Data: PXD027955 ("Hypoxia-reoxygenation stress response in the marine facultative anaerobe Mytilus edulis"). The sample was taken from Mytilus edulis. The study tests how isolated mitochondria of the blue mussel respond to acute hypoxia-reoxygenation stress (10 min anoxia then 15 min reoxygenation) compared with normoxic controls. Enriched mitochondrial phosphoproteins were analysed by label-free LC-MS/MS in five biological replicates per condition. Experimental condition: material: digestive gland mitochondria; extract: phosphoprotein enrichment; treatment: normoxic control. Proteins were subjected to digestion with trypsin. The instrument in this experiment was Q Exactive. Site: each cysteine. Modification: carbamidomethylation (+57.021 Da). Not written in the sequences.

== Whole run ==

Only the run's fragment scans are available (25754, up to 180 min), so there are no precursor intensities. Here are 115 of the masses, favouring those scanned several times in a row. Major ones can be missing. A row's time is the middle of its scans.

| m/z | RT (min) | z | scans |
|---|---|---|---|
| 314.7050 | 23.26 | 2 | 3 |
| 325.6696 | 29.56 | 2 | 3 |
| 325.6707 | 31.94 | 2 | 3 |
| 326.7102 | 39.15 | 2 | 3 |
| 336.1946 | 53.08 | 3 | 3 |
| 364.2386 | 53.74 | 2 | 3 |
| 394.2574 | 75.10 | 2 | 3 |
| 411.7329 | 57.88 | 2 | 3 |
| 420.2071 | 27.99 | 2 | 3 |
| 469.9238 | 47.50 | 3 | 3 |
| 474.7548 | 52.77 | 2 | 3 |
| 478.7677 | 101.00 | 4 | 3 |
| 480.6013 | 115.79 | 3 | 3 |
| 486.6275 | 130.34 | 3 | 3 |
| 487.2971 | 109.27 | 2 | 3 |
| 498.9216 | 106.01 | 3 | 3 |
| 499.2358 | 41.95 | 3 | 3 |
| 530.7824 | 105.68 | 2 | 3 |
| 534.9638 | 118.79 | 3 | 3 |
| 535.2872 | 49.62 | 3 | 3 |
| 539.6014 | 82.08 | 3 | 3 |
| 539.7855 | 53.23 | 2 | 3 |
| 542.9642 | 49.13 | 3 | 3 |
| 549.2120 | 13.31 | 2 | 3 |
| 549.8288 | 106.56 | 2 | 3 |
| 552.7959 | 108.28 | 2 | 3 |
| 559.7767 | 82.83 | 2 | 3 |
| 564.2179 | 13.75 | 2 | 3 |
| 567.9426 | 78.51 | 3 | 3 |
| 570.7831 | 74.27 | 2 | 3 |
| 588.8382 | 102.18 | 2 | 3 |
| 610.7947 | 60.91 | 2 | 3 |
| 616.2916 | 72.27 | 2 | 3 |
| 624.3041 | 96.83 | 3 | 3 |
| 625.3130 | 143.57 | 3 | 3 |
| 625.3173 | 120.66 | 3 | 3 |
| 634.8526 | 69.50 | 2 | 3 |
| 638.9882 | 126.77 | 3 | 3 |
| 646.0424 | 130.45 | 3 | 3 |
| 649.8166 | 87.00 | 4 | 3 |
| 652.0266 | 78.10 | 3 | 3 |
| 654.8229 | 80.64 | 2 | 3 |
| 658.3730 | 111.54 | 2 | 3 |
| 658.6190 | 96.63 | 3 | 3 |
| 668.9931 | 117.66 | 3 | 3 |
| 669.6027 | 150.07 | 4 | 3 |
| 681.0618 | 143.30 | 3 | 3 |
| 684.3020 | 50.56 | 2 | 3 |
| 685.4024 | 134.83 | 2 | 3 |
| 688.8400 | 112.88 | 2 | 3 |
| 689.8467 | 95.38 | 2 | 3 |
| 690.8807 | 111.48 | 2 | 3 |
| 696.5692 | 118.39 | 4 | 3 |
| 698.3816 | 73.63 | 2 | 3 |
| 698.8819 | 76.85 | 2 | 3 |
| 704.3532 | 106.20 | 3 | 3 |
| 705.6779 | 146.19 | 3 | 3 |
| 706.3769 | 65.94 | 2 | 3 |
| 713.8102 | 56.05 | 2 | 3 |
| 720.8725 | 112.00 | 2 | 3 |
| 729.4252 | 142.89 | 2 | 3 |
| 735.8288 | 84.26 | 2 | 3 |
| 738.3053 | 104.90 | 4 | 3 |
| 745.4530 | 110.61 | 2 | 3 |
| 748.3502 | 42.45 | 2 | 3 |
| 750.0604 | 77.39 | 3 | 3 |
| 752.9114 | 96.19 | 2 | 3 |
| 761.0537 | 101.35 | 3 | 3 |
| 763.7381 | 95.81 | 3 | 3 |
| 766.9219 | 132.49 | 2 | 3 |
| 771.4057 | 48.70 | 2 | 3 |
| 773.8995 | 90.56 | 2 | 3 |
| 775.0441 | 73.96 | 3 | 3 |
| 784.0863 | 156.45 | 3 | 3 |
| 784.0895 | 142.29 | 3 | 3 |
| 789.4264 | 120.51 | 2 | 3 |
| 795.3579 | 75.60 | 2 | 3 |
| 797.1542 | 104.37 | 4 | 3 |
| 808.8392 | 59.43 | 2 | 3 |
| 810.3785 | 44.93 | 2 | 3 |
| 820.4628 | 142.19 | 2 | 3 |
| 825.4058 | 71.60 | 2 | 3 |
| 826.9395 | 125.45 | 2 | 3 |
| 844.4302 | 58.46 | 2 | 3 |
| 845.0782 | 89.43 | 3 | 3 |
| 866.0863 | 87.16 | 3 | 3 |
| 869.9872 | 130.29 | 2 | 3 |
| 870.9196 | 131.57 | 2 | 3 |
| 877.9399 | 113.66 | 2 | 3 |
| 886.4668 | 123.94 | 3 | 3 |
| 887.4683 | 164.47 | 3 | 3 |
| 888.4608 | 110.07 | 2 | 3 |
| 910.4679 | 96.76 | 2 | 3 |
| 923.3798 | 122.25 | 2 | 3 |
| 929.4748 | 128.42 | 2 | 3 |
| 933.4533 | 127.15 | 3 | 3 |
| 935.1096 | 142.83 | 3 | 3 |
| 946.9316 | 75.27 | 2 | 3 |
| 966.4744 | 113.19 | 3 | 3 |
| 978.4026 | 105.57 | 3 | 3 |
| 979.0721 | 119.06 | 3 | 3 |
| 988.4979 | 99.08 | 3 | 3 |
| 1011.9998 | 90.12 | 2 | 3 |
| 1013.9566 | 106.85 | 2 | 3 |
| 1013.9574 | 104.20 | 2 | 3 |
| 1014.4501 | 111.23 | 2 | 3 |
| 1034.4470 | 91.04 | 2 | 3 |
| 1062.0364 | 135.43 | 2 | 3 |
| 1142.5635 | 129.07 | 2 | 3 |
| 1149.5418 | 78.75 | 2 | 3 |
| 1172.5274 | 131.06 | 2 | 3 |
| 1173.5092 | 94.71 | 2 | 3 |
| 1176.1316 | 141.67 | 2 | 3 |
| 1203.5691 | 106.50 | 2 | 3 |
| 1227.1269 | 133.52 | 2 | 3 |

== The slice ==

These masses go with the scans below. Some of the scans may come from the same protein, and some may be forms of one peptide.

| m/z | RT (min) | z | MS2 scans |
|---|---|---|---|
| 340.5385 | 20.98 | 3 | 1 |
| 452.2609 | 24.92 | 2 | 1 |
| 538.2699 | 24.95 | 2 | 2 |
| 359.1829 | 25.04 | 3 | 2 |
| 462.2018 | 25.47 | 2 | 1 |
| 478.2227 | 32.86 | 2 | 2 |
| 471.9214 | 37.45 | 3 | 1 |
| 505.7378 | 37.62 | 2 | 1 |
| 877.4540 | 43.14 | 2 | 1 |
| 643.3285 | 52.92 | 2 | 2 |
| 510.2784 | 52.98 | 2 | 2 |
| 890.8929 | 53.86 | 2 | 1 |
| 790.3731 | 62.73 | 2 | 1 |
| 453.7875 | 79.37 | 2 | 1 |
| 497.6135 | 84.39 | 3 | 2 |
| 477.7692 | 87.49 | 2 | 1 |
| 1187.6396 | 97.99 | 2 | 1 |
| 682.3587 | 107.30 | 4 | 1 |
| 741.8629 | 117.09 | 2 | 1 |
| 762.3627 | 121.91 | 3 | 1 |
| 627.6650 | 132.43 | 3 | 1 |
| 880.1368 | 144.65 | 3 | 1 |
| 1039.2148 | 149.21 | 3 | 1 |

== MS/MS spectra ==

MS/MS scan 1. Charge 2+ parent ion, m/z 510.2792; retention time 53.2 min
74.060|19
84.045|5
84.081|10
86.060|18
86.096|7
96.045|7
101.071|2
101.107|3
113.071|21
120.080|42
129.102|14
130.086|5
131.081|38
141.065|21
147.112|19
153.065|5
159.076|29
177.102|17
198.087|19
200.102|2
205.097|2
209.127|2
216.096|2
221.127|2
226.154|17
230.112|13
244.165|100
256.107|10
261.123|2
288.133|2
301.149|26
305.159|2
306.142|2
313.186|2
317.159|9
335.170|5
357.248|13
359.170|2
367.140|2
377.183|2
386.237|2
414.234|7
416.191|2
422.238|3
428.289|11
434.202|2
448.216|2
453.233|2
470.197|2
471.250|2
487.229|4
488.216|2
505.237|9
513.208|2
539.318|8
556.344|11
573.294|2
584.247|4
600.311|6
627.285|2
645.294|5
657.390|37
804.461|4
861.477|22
Ranked matches:
1) GTGFTQALPK (99%)
Protein: ATPeF0F (MEDL_62104, A0A8S3V6D8)
Peak annotations: 74.06 (T immonium); 84.05 (Q-17 immonium); 84.08 (K-17 immonium); 86.10 (L/I immonium); 101.07 (Q immonium); 101.11 (K immonium); 120.08 (F immonium); 129.10 (y1-18); 130.09 (y1-17); 131.08 (a2); 141.07 (b2-18); 147.11 (y1); 159.08 (b2); 177.10 (int(GF-28)); 198.09 (b3-18); 200.10 (int(QA)); 205.10 (int(GF)); 216.10 (b3); 226.15 (y2-18); 230.11 (int(TQ)); 244.17 (y2); 288.13 (int(TGF-18)); 301.15 (int(TQA)); 306.14 (int(TGF)); 313.19 (int(QAL)); 357.25 (y3); 359.17 (int(FTQ-18)); 377.18 (int(FTQ)); 414.23 (int(TQAL)); 422.24 (y8-18^2); 428.29 (y4); 434.20 (int(GFTQ)); 448.22 (int(FTQA)); 539.32 (y5-17); 556.34 (y5); 645.29 (b7-18); 657.39 (y6); 804.46 (y7); 861.48 (y8)

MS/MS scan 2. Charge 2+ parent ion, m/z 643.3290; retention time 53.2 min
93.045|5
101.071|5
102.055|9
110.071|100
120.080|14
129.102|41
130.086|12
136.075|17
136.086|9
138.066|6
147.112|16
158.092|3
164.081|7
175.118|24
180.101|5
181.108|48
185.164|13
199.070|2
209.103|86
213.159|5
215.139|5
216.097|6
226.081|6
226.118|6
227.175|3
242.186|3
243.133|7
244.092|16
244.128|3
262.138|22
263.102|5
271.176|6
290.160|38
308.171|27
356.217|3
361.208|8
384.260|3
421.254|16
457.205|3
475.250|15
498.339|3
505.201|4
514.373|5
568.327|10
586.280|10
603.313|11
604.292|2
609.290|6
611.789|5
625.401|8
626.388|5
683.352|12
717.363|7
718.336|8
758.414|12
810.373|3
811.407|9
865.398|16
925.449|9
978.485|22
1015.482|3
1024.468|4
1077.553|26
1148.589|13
Ranked matches:
1) HAVLFDQNVDK (99%)
Protein: oxoglutarate dehydrogenase (succinyl-transferring) (MEDL_47223, A0A8S3TLU8)
Peak annotations: 101.07 (Q immonium); 110.07 (H immonium); 120.08 (F immonium); 129.10 (y1-18); 130.09 (y1-17); 147.11 (y1); 181.11 (a2); 185.16 (int(VL-28)); 209.10 (b2); 213.16 (int(VL)); 216.10 (int(DQ-28)); 244.09 (int(DQ)); 244.13 (y2-18); 262.14 (y2); 263.10 (int(FD)); 290.16 (b3-18); 308.17 (b3); 361.21 (y3); 421.25 (b4); 457.21 (int(DQNV)); 475.25 (y4); 505.20 (int(FDQN)); 568.33 (b5); 586.28 (y5-17); 603.31 (y5); 683.35 (b6); 718.34 (y6); 811.41 (b7); 865.40 (y7); 925.45 (b8); 978.49 (y8); 1077.55 (y9); 1148.59 (y10)

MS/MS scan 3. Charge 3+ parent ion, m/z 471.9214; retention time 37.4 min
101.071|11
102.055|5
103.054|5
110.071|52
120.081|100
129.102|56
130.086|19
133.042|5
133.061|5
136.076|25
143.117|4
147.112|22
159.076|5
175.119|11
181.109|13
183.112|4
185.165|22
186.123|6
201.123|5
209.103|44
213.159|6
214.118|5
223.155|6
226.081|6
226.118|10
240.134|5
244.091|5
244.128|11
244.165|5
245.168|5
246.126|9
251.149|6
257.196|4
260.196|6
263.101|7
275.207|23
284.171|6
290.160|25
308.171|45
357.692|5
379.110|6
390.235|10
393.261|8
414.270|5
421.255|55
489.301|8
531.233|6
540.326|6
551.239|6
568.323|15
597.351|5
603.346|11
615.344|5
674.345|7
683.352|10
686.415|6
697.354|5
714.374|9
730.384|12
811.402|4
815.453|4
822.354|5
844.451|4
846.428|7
Compared with scan 2, the neutral mass is about 128.10 Da heavier. Recurring here: scan 2's b2, b3, b4, b5, b6, b7 and y1. Moved by the same mass: scan 2's y2 to 390.24 (y3 here), y3 to 489.30 (y4 here), y4 to 603.35 (y5 here), y6 to 846.43 (y7 here).
Ranked matches:
1) HAVLFDQNVDKK (99%)
Protein: oxoglutarate dehydrogenase (succinyl-transferring) (MEDL_47223, A0A8S3TLU8)
Peak annotations: 101.07 (Q immonium); 110.07 (H immonium); 120.08 (F immonium); 129.10 (y1-18); 130.09 (y1-17); 147.11 (y1); 181.11 (a2); 185.17 (int(VL-28)); 186.12 (int(NV-28)); 209.10 (b2); 213.16 (int(VL)); 214.12 (int(NV)); 244.09 (int(DQ)); 244.13 (int(DK)); 257.20 (y2-18); 263.10 (int(FD)); 275.21 (y2); 290.16 (b3-18); 308.17 (b3); 357.69 (y6-17^2); 390.24 (y3); 393.26 (a4); 421.26 (b4); 489.30 (y4); 540.33 (a5); 568.32 (b5); 603.35 (y5); 683.35 (b6); 714.37 (y6-17); 811.40 (b7); 846.43 (y7)

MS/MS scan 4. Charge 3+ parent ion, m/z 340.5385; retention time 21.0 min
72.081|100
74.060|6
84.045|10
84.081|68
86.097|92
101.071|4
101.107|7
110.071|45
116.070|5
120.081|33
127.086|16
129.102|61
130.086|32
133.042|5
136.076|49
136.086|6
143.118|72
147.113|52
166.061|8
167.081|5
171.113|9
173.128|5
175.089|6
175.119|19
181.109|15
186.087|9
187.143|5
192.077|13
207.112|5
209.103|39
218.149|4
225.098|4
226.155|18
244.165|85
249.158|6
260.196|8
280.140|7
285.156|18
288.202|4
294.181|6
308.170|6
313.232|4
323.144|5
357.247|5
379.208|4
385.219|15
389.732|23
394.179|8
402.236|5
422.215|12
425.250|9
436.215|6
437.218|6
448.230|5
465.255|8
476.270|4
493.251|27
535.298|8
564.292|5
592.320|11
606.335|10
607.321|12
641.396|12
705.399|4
Ranked matches:
1) AVAHANVLPK (99%)
Protein: Sperm-associated antigen 6 (MEDL_45220, A0A8S3TQ98)
Peak annotations: 72.08 (V immonium); 74.06 (y1^2); 84.08 (K-17 immonium); 86.10 (L/I immonium); 101.11 (K immonium); 110.07 (H immonium); 129.10 (y1-18); 130.09 (y1-17); 143.12 (a2); 147.11 (y1); 171.11 (b2); 181.11 (int(AH-28)); 186.09 (int(AN)); 209.10 (int(AH)); 226.16 (y2-18); 244.17 (y2); 280.14 (int(AHA)); 285.16 (int(ANV)); 308.17 (int(VAH)); 323.14 (int(HAN)); 357.25 (y3); 379.21 (b4); 389.73 (y7^2); 394.18 (int(AHAN)); 422.22 (int(HANV)); 425.25 (y8^2); 564.29 (b6); 641.40 (y6)

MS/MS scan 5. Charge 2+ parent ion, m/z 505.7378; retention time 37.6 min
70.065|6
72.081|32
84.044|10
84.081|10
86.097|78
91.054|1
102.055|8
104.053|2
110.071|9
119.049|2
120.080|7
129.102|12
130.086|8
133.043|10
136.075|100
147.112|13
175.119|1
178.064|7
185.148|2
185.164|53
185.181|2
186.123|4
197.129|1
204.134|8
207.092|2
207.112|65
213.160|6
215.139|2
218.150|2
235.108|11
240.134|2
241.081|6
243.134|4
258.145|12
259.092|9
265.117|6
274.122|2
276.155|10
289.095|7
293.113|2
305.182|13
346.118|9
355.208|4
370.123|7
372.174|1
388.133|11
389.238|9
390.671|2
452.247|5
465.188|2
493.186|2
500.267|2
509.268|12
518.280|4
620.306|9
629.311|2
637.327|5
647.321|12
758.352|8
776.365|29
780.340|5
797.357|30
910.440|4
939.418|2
Ranked matches:
1) AYEEEIEK (99%)
Protein: oxoglutarate dehydrogenase (succinyl-transferring) (MEDL_47223, A0A8S3TLU8)
Peak annotations: 84.04 (E-18 immonium); 84.08 (K-17 immonium); 86.10 (L/I immonium); 102.06 (E immonium); 129.10 (y1-18); 130.09 (y1-17); 136.08 (Y immonium); 147.11 (y1); 207.11 (a2); 215.14 (int(EI-28)); 235.11 (b2); 241.08 (int(EE-18)); 243.13 (int(EI)); 258.15 (y2-18); 259.09 (int(EE)); 265.12 (int(YE-28)); 276.16 (y2); 293.11 (int(YE)); 370.12 (int(EEE-18)); 372.17 (int(EEI)); 388.13 (int(EEE)); 389.24 (y3); 493.19 (b4); 500.27 (y4-18); 518.28 (y4); 629.31 (y5-18); 647.32 (y5); 758.35 (y6-18); 776.37 (y6)
Likely interfering peptide: VICQGFTGK (2+), giving 204.13 (y2); 213.16 (b2); 305.18 (y3); 452.25 (y4); 509.27 (y5); 637.33 (y6); 797.36 (y7); 910.44 (y8)

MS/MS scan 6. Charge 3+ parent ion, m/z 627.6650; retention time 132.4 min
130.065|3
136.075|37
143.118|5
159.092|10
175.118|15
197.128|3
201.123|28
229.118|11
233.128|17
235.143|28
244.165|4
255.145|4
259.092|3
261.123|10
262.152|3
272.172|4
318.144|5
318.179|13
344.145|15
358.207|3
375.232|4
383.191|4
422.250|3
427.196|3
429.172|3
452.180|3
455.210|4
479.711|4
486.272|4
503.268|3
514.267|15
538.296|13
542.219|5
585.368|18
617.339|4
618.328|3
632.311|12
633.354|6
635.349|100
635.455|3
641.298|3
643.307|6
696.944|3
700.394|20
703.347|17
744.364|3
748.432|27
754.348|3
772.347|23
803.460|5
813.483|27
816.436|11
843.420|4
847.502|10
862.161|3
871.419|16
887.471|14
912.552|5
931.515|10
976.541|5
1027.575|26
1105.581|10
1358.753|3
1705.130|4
Ranked matches:
1) YVPYGPVEEVLPYLSR (99%)
Protein: Proline dehydrogenase (MEDL_43624, A0A8S3TM52)
Peak annotations: 136.08 (Y immonium); 175.12 (y1); 197.13 (int(VP)); 201.12 (int(LS)); 229.12 (int(VE)); 233.13 (int(PY-28)); 235.14 (a2); 259.09 (int(EE)); 261.12 (int(PY)); 262.15 (y2); 318.14 (int(PYG)); 318.18 (y5^2); 358.21 (y3-17); 375.23 (y3); 383.19 (int(GPVE)); 455.21 (int(PVEE)); 514.27 (int(PYGPV)); 538.30 (y4); 617.34 (y5-18); 618.33 (y5-17); 635.35 (y5); 643.31 (int(PYGPVE)); 748.43 (y6); 847.50 (y7); 976.54 (y8); 1105.58 (y9)

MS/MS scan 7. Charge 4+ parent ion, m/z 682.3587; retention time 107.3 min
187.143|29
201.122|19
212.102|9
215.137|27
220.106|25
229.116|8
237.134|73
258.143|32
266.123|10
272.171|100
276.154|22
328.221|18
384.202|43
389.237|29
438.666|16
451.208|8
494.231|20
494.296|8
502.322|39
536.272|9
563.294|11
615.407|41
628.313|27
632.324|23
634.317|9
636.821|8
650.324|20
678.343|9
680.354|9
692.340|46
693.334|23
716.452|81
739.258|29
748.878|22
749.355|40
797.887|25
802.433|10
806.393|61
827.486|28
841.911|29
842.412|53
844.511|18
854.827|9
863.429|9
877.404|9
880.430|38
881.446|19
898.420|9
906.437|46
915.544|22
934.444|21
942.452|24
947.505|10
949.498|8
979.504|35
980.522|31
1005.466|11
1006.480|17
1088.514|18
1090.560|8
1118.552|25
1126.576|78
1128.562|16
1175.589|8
Ranked matches:
1) NPTHLADQQIHQIDAEAQTLLIEK (99%)
Protein: Acidic fibroblast growth factor intracellular-binding protein,Acidic fibroblast growth factor intracellular-binding protein B (MEDL_15292, A0A8S3QYA7)
Peak annotations: 187.14 (int(TL-28)); 201.12 (int(ID-28)); 212.10 (b2); 215.14 (int(TL)); 229.12 (int(ID)); 258.14 (y2-18); 266.12 (int(HQ)); 276.15 (y2); 328.22 (int(TLL)); 389.24 (y3); 494.23 (b9-18^2); 502.32 (y4); 563.29 (b5); 615.41 (y5); 628.31 (b11^2); 692.34 (b12^2); 716.45 (y6); 748.88 (b13^2); 749.36 (b7); 797.89 (b14-17^2); 806.39 (b14^2); 827.49 (y7-17); 841.91 (b15^2); 842.41 (b15^2 13C); 844.51 (y7); 877.40 (b8); 906.44 (b16^2); 915.54 (y8); 980.52 (y17-18^2); 1005.47 (b9); 1090.56 (a10); 1118.55 (b10)

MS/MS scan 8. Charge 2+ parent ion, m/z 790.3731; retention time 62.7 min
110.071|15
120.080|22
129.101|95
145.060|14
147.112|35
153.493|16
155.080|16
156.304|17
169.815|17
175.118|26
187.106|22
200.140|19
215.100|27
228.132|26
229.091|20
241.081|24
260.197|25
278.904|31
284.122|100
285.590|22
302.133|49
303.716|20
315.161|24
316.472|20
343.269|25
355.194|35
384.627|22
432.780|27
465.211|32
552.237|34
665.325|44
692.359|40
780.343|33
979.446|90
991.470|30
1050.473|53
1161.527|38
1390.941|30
Ranked matches:
1) VDSVQAAQDLSGCTK with an M+1 precursor (99%)
Protein: Tyrosine-protein kinase receptor (MEDL_51468, A0A8S3TYS2)
Peak annotations: 129.10 (y1-18); 145.06 (int(SG)); 147.11 (y1); 187.11 (a2); 200.14 (int(VQ-28)); 215.10 (b2); 228.13 (int(VQ)); 284.12 (b3-18); 302.13 (b3); 315.16 (int(SVQ)); 465.21 (y4); 552.24 (y5); 665.33 (y6); 780.34 (y7); 979.45 (y9); 1050.47 (y10); 1161.53 (y11-17)

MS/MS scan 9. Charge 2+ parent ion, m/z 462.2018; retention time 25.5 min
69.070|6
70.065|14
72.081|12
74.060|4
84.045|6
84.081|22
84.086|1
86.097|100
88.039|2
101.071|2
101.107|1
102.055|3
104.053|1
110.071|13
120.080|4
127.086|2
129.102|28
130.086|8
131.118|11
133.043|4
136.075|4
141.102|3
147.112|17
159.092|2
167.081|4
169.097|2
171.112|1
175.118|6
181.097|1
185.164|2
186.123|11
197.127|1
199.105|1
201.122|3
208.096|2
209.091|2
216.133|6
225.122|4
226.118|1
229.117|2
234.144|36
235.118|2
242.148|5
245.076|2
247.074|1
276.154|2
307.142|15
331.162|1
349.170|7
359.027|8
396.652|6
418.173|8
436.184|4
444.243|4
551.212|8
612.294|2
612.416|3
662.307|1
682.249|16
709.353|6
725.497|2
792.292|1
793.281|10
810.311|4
Ranked matches:
1) IQMDECK (99%)
Protein: Reverse transcriptase domain-containing protein (MEDL_21687, A0A8S3RHC7)
Peak annotations: 84.05 (E-18 immonium); 84.08 (K-17 immonium); 86.10 (L/I immonium); 88.04 (D immonium); 101.07 (Q immonium); 101.11 (K immonium); 102.06 (E immonium); 104.05 (M immonium); 129.10 (y1-18); 130.09 (y1-17); 133.04 (C(cam) immonium); 147.11 (y1); 225.12 (b2-17); 242.15 (b2); 245.08 (int(DE)); 247.07 (int(MD)); 307.14 (y2); 396.65 (y6-18^2); 418.17 (y3-18); 436.18 (y3); 551.21 (y4); 682.25 (y5); 792.29 (y6-18); 793.28 (y6-17); 810.31 (y6)

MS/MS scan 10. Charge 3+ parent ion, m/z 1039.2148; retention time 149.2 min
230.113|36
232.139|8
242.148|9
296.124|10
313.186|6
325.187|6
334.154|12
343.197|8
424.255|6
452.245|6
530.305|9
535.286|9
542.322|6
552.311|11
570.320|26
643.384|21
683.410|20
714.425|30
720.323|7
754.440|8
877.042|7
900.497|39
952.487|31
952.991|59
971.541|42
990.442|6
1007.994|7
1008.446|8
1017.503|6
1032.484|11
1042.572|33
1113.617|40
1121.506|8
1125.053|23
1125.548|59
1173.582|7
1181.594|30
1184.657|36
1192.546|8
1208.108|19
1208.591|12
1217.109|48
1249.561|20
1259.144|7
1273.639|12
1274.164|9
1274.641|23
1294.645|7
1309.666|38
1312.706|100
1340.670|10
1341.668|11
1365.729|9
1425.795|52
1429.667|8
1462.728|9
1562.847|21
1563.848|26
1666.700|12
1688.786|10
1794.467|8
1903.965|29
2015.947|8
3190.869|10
Ranked matches:
1) GVTQLAIALSEEPEDHIQAAAAWALGQIGR (99%)
Protein: Sperm-associated antigen 6 (MEDL_45220, A0A8S3TQ98)
Peak annotations: 230.11 (int(TQ)); 232.14 (y2); 242.15 (int(QL)); 313.19 (int(QLA)); 325.19 (int(TQL-18)); 343.20 (int(TQL)); 530.31 (y5); 552.31 (b6-18); 570.32 (b6); 643.38 (y6); 683.41 (b7); 714.43 (y7); 754.44 (b8); 900.50 (y8); 952.49 (y18^2); 952.99 (y18^2 13C); 971.54 (y9); 1007.99 (y19-18^2); 1042.57 (y10); 1113.62 (y11); 1125.05 (y21^2); 1125.55 (y21^2 13C); 1181.59 (y22^2); 1184.66 (y12); 1208.11 (y23-18^2); 1208.59 (y23-17^2); 1217.11 (y23^2); 1273.64 (y24^2); 1312.71 (y13); 1365.73 (y26^2); 1425.80 (y14); 1462.73 (b29-17^2); 1562.85 (y15); 1563.85 (y15 13C); 1903.97 (y18)

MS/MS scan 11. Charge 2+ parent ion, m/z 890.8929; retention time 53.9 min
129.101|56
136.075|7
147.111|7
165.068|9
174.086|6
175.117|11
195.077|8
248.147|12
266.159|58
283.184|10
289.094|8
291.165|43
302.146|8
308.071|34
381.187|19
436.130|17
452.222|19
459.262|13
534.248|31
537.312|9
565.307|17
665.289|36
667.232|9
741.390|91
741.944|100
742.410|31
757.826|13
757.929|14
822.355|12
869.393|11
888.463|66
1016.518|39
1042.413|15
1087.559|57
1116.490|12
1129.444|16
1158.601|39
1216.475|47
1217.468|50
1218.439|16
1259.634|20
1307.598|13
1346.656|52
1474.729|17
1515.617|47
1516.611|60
Ranked matches:
1) HKDAISSFDDMNEGSK (99%)
Protein: oxoglutarate dehydrogenase (succinyl-transferring) (MEDL_47223, A0A8S3TLU8)
Peak annotations: 129.10 (y1-18); 147.11 (y1); 248.15 (b2-18); 266.16 (b2); 291.17 (y3); 381.19 (b3); 452.22 (b4); 534.25 (y5); 537.31 (a5); 565.31 (b5); 665.29 (y6); 822.36 (y15^2); 1042.41 (y9); 1116.49 (b10); 1129.44 (y10); 1216.48 (y11); 1217.47 (y11 13C); 1515.62 (y14); 1516.61 (y14 13C)

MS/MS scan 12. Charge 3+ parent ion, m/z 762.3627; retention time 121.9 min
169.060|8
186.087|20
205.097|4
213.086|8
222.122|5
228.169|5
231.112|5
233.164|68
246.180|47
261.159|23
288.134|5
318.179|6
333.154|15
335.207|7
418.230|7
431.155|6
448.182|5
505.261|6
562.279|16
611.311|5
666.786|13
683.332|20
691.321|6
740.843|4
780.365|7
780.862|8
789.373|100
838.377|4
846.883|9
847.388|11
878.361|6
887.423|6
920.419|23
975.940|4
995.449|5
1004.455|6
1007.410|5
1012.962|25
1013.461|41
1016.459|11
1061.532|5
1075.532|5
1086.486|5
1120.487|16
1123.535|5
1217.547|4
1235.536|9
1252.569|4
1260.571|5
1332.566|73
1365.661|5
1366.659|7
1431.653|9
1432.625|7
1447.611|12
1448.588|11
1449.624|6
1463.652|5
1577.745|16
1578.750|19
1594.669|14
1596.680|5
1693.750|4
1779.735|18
Ranked matches:
1) LFGQFDPDLERFEEGSGDVK (99%)
Protein: oxoglutarate dehydrogenase (succinyl-transferring) (MEDL_47223, A0A8S3TLU8)
Peak annotations: 186.09 (int(GQ)); 205.10 (int(FG)); 213.09 (int(DP)); 228.17 (y2-18); 233.16 (a2); 246.18 (y2); 261.16 (b2); 318.18 (b3); 333.15 (int(FGQ)); 418.23 (y4); 448.18 (int(GQFD)); 505.26 (y5); 562.28 (y6); 611.31 (int(PDLER)); 683.33 (y12^2); 691.32 (y7); 740.84 (y13^2); 780.37 (y14-18^2); 780.86 (y14-17^2); 789.37 (y14^2); 838.38 (y15-17^2); 846.88 (y15^2); 847.39 (y15^2 13C); 920.42 (b8); 975.94 (y17-17^2); 1004.46 (y18-17^2); 1012.96 (y18^2); 1013.46 (y18^2 13C); 1016.46 (b9-17); 1086.49 (y19^2); 1123.54 (y10); 1235.54 (y11-17); 1252.57 (y11); 1365.66 (y12); 1366.66 (y12 13C); 1463.65 (y13-17); 1577.75 (y14); 1578.75 (y14 13C)

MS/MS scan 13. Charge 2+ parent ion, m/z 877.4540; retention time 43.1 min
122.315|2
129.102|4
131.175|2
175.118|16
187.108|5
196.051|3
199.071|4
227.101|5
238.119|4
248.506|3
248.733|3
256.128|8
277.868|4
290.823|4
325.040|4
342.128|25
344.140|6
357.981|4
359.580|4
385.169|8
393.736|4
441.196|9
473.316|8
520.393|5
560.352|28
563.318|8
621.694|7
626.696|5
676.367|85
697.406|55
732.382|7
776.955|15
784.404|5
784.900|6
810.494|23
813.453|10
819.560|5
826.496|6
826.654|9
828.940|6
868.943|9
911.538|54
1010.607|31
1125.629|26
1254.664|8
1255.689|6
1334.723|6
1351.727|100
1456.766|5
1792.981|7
Ranked matches:
1) VSSEPEDVTIHSGLKR (99%)
Protein: oxoglutarate dehydrogenase (succinyl-transferring) (MEDL_47223, A0A8S3TLU8)
Peak annotations: 175.12 (y1); 187.11 (b2); 227.10 (int(EP)); 256.13 (b3-18); 342.13 (int(PED)); 385.17 (b4-18); 441.20 (int(PEDV)); 473.32 (y4); 560.35 (y5); 563.32 (y10^2); 676.37 (y12^2); 697.41 (y6); 732.38 (y13-17^2); 784.40 (y14^2); 784.90 (y14^2 13C); 810.49 (y7); 868.94 (prec-17^2); 911.54 (y8); 1010.61 (y9); 1125.63 (y10); 1254.66 (y11); 1351.73 (y12)

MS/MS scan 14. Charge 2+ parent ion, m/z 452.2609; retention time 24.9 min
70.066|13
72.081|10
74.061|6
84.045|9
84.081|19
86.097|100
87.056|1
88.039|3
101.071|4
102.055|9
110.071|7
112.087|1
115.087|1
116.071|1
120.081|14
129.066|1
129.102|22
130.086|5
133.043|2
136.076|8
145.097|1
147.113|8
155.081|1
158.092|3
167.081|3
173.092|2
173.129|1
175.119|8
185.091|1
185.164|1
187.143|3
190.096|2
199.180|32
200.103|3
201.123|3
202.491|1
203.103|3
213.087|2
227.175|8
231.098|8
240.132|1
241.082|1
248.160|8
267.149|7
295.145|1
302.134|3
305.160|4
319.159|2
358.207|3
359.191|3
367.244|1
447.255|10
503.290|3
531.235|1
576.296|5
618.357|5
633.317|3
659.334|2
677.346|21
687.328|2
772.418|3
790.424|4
Ranked matches:
1) LLTEAQTK (99%)
Protein: Band 7 domain-containing protein (MEDL_65085, A0A8S3V649)
Peak annotations: 74.06 (T immonium); 84.05 (E-18 immonium); 84.08 (K-17 immonium); 86.10 (L/I immonium); 101.07 (Q immonium); 102.06 (E immonium); 129.10 (y1-18); 130.09 (y1-17); 147.11 (y1); 199.18 (a2); 200.10 (int(AQ)); 203.10 (int(TE-28)); 213.09 (int(TE-18)); 227.18 (b2); 231.10 (int(TE)); 248.16 (y2); 302.13 (int(TEA)); 358.21 (y3-18); 359.19 (y3-17); 447.26 (y4); 576.30 (y5); 659.33 (y6-18); 677.35 (y6); 772.42 (y7-18); 790.42 (y7)

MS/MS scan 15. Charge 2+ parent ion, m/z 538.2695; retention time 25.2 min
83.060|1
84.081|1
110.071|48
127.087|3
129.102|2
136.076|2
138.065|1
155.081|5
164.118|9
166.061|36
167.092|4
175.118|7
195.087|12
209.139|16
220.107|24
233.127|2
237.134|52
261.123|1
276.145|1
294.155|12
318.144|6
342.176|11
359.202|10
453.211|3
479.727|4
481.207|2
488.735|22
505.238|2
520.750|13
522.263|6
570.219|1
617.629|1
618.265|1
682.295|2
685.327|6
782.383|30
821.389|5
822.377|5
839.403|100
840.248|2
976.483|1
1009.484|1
Ranked matches:
1) VHGPYYPSR (99%)
Protein: ATPeF0F (MEDL_62104, A0A8S3V6D8)
Peak annotations: 110.07 (H immonium); 127.09 (int(GP-28)); 136.08 (Y immonium); 155.08 (int(GP)); 167.09 (int(HG-28)); 175.12 (y1); 195.09 (int(HG)); 209.14 (a2); 233.13 (int(PY-28)); 237.13 (b2); 261.12 (int(PY)); 276.15 (b3-18); 294.16 (b3); 318.14 (int(GPY)); 342.18 (y3-17); 359.20 (y3); 479.73 (y8-18^2); 481.21 (int(GPYY)); 488.74 (y8^2); 505.24 (y4-17); 522.26 (y4); 685.33 (y5); 782.38 (y6); 821.39 (y7-18); 822.38 (y7-17); 839.40 (y7)

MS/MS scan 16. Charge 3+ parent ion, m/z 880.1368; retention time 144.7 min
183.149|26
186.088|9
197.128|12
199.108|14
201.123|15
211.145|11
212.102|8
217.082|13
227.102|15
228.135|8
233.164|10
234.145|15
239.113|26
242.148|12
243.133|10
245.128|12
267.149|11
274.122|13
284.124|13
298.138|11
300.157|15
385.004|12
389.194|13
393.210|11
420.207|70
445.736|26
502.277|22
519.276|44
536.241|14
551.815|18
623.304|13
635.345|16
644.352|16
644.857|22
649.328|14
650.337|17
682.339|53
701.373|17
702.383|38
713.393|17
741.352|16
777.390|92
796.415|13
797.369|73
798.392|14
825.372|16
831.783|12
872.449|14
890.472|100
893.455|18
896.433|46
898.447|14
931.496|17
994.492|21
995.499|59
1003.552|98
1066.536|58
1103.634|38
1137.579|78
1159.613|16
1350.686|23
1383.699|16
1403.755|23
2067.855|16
Ranked matches:
1) HTPELAQLIVNAGGVAAVVDYVGESK with an M+1 precursor (98%)
Protein: Sperm-associated antigen 6 (MEDL_45220, A0A8S3TQ98)
Peak annotations: 186.09 (int(NA)); 199.11 (int(TP)); 217.08 (int(ES)); 227.10 (int(PE)); 228.14 (int(GVA)); 234.15 (y2); 239.11 (b2); 242.15 (int(QL)); 243.13 (int(EL)); 389.19 (b7^2); 420.21 (y4); 445.74 (b8^2); 502.28 (b9^2); 519.28 (y5); 551.82 (b10^2); 635.35 (b12-18^2); 644.35 (b12^2); 644.86 (b12^2 13C); 649.33 (b6); 650.34 (b6 13C); 682.34 (y6); 701.37 (b14^2); 777.39 (b7); 797.37 (y7); 872.45 (b8-18); 890.47 (b8); 896.43 (y8); 995.50 (y9); 1003.55 (b9); 1066.54 (y10); 1137.58 (y11); 1350.69 (y14)

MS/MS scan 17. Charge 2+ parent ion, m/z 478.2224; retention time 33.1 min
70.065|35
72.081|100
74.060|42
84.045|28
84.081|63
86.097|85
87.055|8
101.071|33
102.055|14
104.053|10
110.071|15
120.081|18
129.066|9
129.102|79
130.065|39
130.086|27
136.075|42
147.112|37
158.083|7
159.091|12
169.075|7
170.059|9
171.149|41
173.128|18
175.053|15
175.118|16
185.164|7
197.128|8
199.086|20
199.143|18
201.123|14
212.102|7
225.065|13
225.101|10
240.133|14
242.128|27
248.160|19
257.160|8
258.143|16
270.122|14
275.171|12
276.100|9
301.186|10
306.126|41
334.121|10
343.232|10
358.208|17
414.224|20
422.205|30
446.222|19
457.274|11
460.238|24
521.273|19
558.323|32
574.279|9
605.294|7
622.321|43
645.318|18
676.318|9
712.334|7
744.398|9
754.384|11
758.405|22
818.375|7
Ranked matches:
1) M[+15.9949]WTVM[+15.9949]QK (99%)
Protein: ATPeF0F (MEDL_62104, A0A8S3V6D8)
Peak annotations: 72.08 (V immonium); 74.06 (T immonium); 84.05 (Q-17 immonium); 84.08 (K-17 immonium); 101.07 (Q immonium); 104.05 (M immonium); 129.10 (y1-18); 130.09 (y1-17); 147.11 (y1); 159.09 (W immonium); 257.16 (y2-18); 258.14 (y2-17); 270.12 (b2-64); 275.17 (y2); 306.13 (a2); 334.12 (b2); 358.21 (y3-64); 422.21 (y3); 446.22 (prec-64^2); 457.27 (y4-64); 521.27 (y4); 558.32 (y5-64); 605.29 (y5-17); 622.32 (y5); 744.40 (y6-64)

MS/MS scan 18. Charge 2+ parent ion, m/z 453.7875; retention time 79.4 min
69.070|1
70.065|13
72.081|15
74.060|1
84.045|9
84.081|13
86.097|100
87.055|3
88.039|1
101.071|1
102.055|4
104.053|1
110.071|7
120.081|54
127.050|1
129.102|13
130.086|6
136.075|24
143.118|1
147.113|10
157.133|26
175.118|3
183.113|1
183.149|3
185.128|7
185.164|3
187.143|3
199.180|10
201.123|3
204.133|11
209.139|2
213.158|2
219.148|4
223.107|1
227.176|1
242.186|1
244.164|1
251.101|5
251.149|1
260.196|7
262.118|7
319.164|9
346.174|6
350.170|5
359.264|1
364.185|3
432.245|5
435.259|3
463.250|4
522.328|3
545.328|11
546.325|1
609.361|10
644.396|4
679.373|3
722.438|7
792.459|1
Ranked matches:
1) ALISYVIK (99%)
Protein: Tyrosine-protein kinase receptor (MEDL_51468, A0A8S3TYS2)
Peak annotations: 72.08 (V immonium); 84.08 (K-17 immonium); 86.10 (L/I immonium); 129.10 (y1-18); 130.09 (y1-17); 136.08 (Y immonium); 147.11 (y1); 157.13 (a2); 183.11 (int(IS-18)); 185.13 (b2); 185.16 (int(VI-28)); 199.18 (int(LI-28)); 201.12 (int(IS)); 213.16 (int(VI)); 223.11 (int(SY-28)); 227.18 (int(LI)); 242.19 (y2-18); 251.10 (int(SY)); 260.20 (y2); 346.17 (int(ISY-18)); 350.17 (int(SYV)); 359.26 (y3); 364.19 (int(ISY)); 463.25 (int(ISYV)); 522.33 (y4); 609.36 (y5); 722.44 (y6)

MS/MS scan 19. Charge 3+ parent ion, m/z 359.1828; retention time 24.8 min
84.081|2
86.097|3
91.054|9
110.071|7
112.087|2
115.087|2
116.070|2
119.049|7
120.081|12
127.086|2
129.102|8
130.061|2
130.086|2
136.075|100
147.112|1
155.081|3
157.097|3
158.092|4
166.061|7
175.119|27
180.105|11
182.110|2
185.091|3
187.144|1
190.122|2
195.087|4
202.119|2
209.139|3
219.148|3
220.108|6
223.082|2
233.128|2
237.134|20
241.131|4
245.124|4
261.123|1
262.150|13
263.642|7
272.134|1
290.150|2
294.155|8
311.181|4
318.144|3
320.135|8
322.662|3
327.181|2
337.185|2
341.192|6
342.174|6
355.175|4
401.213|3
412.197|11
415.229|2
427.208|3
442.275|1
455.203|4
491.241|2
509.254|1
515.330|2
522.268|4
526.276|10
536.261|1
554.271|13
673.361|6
Same neutral mass as scan 15, in a different charge state and at about the same time. Recurring here: that scan's b2, b3, y1 and y4.
Ranked matches:
1) VHGPYYPSR (99%)
Protein: ATPeF0F (MEDL_62104, A0A8S3V6D8)
Peak annotations: 110.07 (H immonium); 112.09 (R-17 immonium); 127.09 (int(GP-28)); 136.08 (Y immonium); 155.08 (int(GP)); 157.10 (int(PS-28)); 158.09 (y1-17); 175.12 (y1); 180.11 (y3^2); 185.09 (int(PS)); 195.09 (int(HG)); 209.14 (a2); 233.13 (int(PY-28)); 237.13 (b2); 245.12 (y2-17); 261.12 (int(PY)); 262.15 (y2); 294.16 (b3); 318.14 (int(GPY)); 341.19 (y3-18); 342.17 (y3-17); 455.20 (int(HGPY)); 522.27 (y4); 526.28 (a5); 536.26 (b5-18); 554.27 (b5)

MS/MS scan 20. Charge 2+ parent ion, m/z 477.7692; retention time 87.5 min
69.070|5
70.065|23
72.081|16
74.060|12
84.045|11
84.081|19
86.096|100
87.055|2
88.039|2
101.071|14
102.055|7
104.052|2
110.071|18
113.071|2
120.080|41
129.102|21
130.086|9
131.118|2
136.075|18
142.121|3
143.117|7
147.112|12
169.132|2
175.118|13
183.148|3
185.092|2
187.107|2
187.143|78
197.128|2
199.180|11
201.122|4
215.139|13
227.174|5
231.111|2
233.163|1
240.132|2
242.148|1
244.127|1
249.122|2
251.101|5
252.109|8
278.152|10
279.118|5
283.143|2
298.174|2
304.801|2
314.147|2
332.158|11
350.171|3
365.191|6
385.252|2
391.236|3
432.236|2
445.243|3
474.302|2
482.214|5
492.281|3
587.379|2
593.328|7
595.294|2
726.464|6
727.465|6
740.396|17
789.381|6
Ranked matches:
1) TLFTTLMK (99%)
Protein: Proline dehydrogenase (MEDL_43624, A0A8S3TM52)
Peak annotations: 74.06 (a1); 84.08 (K-17 immonium); 86.10 (L/I immonium); 104.05 (M immonium); 120.08 (F immonium); 129.10 (y1-18); 130.09 (y1-17); 147.11 (y1); 187.14 (a2); 197.13 (b2-18); 215.14 (b2); 231.11 (int(FT-18)); 249.12 (int(FT)); 278.15 (y2); 332.16 (int(FTT-18)); 350.17 (int(FTT)); 391.24 (y3); 445.24 (b4-18); 492.28 (y4); 593.33 (y5); 740.40 (y6)

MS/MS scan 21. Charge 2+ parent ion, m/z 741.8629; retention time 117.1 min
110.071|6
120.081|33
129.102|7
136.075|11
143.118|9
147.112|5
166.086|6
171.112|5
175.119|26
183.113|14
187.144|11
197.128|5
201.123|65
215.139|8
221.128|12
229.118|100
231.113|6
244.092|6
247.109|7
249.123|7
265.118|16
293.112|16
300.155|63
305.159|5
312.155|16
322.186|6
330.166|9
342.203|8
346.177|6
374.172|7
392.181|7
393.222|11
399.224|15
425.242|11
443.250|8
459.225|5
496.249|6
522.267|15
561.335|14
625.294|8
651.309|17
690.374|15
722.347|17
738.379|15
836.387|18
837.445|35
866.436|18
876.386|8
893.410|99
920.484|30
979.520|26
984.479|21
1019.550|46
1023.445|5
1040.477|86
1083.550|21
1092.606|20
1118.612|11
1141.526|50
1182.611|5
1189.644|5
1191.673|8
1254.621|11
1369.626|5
Ranked matches:
1) LDLTFGNAEEAFR (99%)
Protein: Proline dehydrogenase (MEDL_43624, A0A8S3TM52)
Peak annotations: 120.08 (F immonium); 175.12 (y1); 187.14 (int(LT-28)); 197.13 (int(LT-18)); 201.12 (a2); 215.14 (int(LT)); 221.13 (int(TF-28)); 229.12 (b2); 231.11 (int(TF-18)); 249.12 (int(TF)); 305.16 (y2-17); 312.16 (int(DLT-18)); 322.19 (y2); 330.17 (int(DLT)); 342.20 (b3); 393.22 (y3); 425.24 (b4-18); 443.25 (b4); 522.27 (y4); 651.31 (y5); 722.35 (y6); 836.39 (y7); 876.39 (y8-17); 893.41 (y8); 1023.45 (y9-17); 1040.48 (y9); 1141.53 (y10); 1254.62 (y11); 1369.63 (y12)
Likely interfering peptide: EYVLLQLEASYR (2+), giving 293.11 (b2); 392.18 (b3); 496.25 (y4); 625.29 (y5); 738.38 (y6); 866.44 (y7); 979.52 (y8); 1092.61 (y9); 1191.67 (y10)

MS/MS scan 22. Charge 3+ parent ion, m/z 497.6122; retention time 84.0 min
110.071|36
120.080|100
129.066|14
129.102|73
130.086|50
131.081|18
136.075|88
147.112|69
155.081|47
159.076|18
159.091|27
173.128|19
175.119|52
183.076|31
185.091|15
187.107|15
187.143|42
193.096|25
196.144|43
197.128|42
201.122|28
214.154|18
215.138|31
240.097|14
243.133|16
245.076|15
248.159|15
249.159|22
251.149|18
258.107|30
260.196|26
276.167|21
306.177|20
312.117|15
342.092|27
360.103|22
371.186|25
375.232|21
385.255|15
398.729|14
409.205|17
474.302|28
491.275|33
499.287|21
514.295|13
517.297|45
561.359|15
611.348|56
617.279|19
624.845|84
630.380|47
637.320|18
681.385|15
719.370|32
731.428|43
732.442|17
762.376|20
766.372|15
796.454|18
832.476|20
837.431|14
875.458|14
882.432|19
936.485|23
Ranked matches:
1) Q[+0.9840]LGVRPFSMVLSR (50%)
2) QLGVRPFSMVLSR with an M+1 precursor (10%)
Protein: ATPeF0F (MEDL_62104, A0A8S3V6D8), if the peptide is right
Peak annotations (first sequence): 120.08 (F immonium); 175.12 (y1); 215.14 (a2); 243.13 (b2); 375.23 (y3); 474.30 (y4); 624.85 (y11^2); 681.39 (y12^2); 936.49 (y8)

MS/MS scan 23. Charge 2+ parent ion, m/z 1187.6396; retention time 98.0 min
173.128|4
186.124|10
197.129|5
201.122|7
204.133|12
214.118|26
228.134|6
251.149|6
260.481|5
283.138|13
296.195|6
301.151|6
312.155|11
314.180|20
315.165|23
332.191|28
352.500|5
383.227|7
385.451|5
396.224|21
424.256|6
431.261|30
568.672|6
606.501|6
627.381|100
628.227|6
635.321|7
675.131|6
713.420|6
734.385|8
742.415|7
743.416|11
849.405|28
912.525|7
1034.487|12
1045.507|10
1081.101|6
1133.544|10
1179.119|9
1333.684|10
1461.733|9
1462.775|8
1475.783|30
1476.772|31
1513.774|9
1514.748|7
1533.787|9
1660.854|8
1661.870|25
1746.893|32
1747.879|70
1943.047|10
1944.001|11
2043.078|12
Ranked matches:
1) NVSLSLVAN[+0.9840]PSHLEAVDPVVQGK (70%)
2) NVSLSLVANPSHLEAVDPVVQGK with an M+1 precursor (5%)
Protein: oxoglutarate dehydrogenase (succinyl-transferring) (MEDL_47223, A0A8S3TLU8), if the peptide is right
Peak annotations (first sequence): 173.13 (int(SL-28)); 186.12 (a2); 197.13 (int(PV)); 201.12 (int(SL)); 204.13 (y2); 214.12 (b2); 228.13 (int(VQ)); 251.15 (int(HL)); 283.14 (b3-18); 296.20 (int(PVV)); 301.15 (b3); 312.16 (int(VDP)); 314.18 (y3-18); 315.17 (y3-17); 332.19 (y3); 396.22 (b4-18); 424.26 (int(PVVQ)); 431.26 (y4); 627.38 (y6); 713.42 (b7); 742.42 (y7); 912.53 (y9); 1179.12 (prec-17^2); 1462.78 (b14); 1475.78 (y14); 1533.79 (b15); 1661.87 (y16); 1747.88 (b17); 1943.05 (y19-18); 1944.00 (b19); 2043.08 (b20)

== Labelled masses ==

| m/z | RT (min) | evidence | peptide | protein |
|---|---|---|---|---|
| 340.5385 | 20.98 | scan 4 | AVAHANVLPK | Sperm-associated antigen 6 (A0A8S3TQ98) |
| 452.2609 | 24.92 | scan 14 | LLTEAQTK | Band 7 domain-containing protein (A0A8S3V649) |
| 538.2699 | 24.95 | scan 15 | VHGPYYPSR | ATPeF0F (A0A8S3V6D8) |
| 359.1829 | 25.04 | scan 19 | VHGPYYPSR | ATPeF0F (A0A8S3V6D8) |
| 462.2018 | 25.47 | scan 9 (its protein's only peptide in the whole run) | IQMDECK | Reverse transcriptase domain-containing protein (A0A8S3RHC7) (rests on one peptide) |
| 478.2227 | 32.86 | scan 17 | M[+15.9949]WTVM[+15.9949]QK | ATPeF0F (A0A8S3V6D8) |
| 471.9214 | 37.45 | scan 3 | HAVLFDQNVDKK | oxoglutarate dehydrogenase (succinyl-transferring) (A0A8S3TLU8) |
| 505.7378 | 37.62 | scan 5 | AYEEEIEK | oxoglutarate dehydrogenase (succinyl-transferring) (A0A8S3TLU8) |
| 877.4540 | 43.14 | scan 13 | VSSEPEDVTIHSGLKR | oxoglutarate dehydrogenase (succinyl-transferring) (A0A8S3TLU8) |
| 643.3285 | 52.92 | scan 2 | HAVLFDQNVDK | oxoglutarate dehydrogenase (succinyl-transferring) (A0A8S3TLU8) |
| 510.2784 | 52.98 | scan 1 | GTGFTQALPK | ATPeF0F (A0A8S3V6D8) |
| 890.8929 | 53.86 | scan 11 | HKDAISSFDDMNEGSK | oxoglutarate dehydrogenase (succinyl-transferring) (A0A8S3TLU8) |
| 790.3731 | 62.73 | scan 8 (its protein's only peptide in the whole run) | VDSVQAAQDLSGCTK with an M+1 precursor | Tyrosine-protein kinase receptor (A0A8S3TYS2) (rests on one peptide) |
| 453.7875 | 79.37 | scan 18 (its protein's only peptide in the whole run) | ALISYVIK | Tyrosine-protein kinase receptor (A0A8S3TYS2) (rests on one peptide) |
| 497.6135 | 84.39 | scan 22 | Q[+0.9840]LGVRPFSMVLSR (uncertain) | ATPeF0F (A0A8S3V6D8), if the peptide is right |
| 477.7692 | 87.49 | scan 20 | TLFTTLMK | Proline dehydrogenase (A0A8S3TM52) |
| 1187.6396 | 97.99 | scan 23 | NVSLSLVAN[+0.9840]PSHLEAVDPVVQGK (uncertain) | oxoglutarate dehydrogenase (succinyl-transferring) (A0A8S3TLU8), if the peptide is right |
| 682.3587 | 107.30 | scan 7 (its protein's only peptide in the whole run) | NPTHLADQQIHQIDAEAQTLLIEK | Acidic fibroblast growth factor intracellular-binding protein,Acidic fibroblast growth factor intracellular-binding protein B (A0A8S3QYA7) (rests on one peptide) |
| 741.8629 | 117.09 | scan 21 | LDLTFGNAEEAFR | Proline dehydrogenase (A0A8S3TM52) |
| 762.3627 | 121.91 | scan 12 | LFGQFDPDLERFEEGSGDVK | oxoglutarate dehydrogenase (succinyl-transferring) (A0A8S3TLU8) |
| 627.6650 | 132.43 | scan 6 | YVPYGPVEEVLPYLSR | Proline dehydrogenase (A0A8S3TM52) |
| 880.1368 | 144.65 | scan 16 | HTPELAQLIVNAGGVAAVVDYVGESK with an M+1 precursor | Sperm-associated antigen 6 (A0A8S3TQ98) |
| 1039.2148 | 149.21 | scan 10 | GVTQLAIALSEEPEDHIQAAAAWALGQIGR | Sperm-associated antigen 6 (A0A8S3TQ98) |

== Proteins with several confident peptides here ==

- Scans 1, 15, 17 and 19: 3 peptides of ATPeF0F (MEDL_62104, A0A8S3V6D8). These scans cover residues 80-89, 107-115 and 154-160 of its 199 residues. Scan 22 may belong here too.
- Scans 2, 3, 5, 11, 12 and 13: 6 peptides of oxoglutarate dehydrogenase (succinyl-transferring) (MEDL_47223, A0A8S3TLU8). These scans cover residues 83-102, 308-315, 375-390, 440-451 and 617-632 of its 774 residues. Scan 23 may belong here too.
- Scans 4, 10 and 16: 3 peptides of Sperm-associated antigen 6 (MEDL_45220, A0A8S3TQ98). These scans cover residues 281-306, 336-365 and 373-382 of its 507 residues.
- Scans 6, 20 and 21: 3 peptides of Proline dehydrogenase (MEDL_43624, A0A8S3TM52). These scans cover residues 58-70, 110-117 and 554-569 of its 612 residues.
- Scans 8 and 18: 2 peptides of Tyrosine-protein kinase receptor (MEDL_51468, A0A8S3TYS2). These scans cover residues 338-352 and 517-524 of its 1508 residues.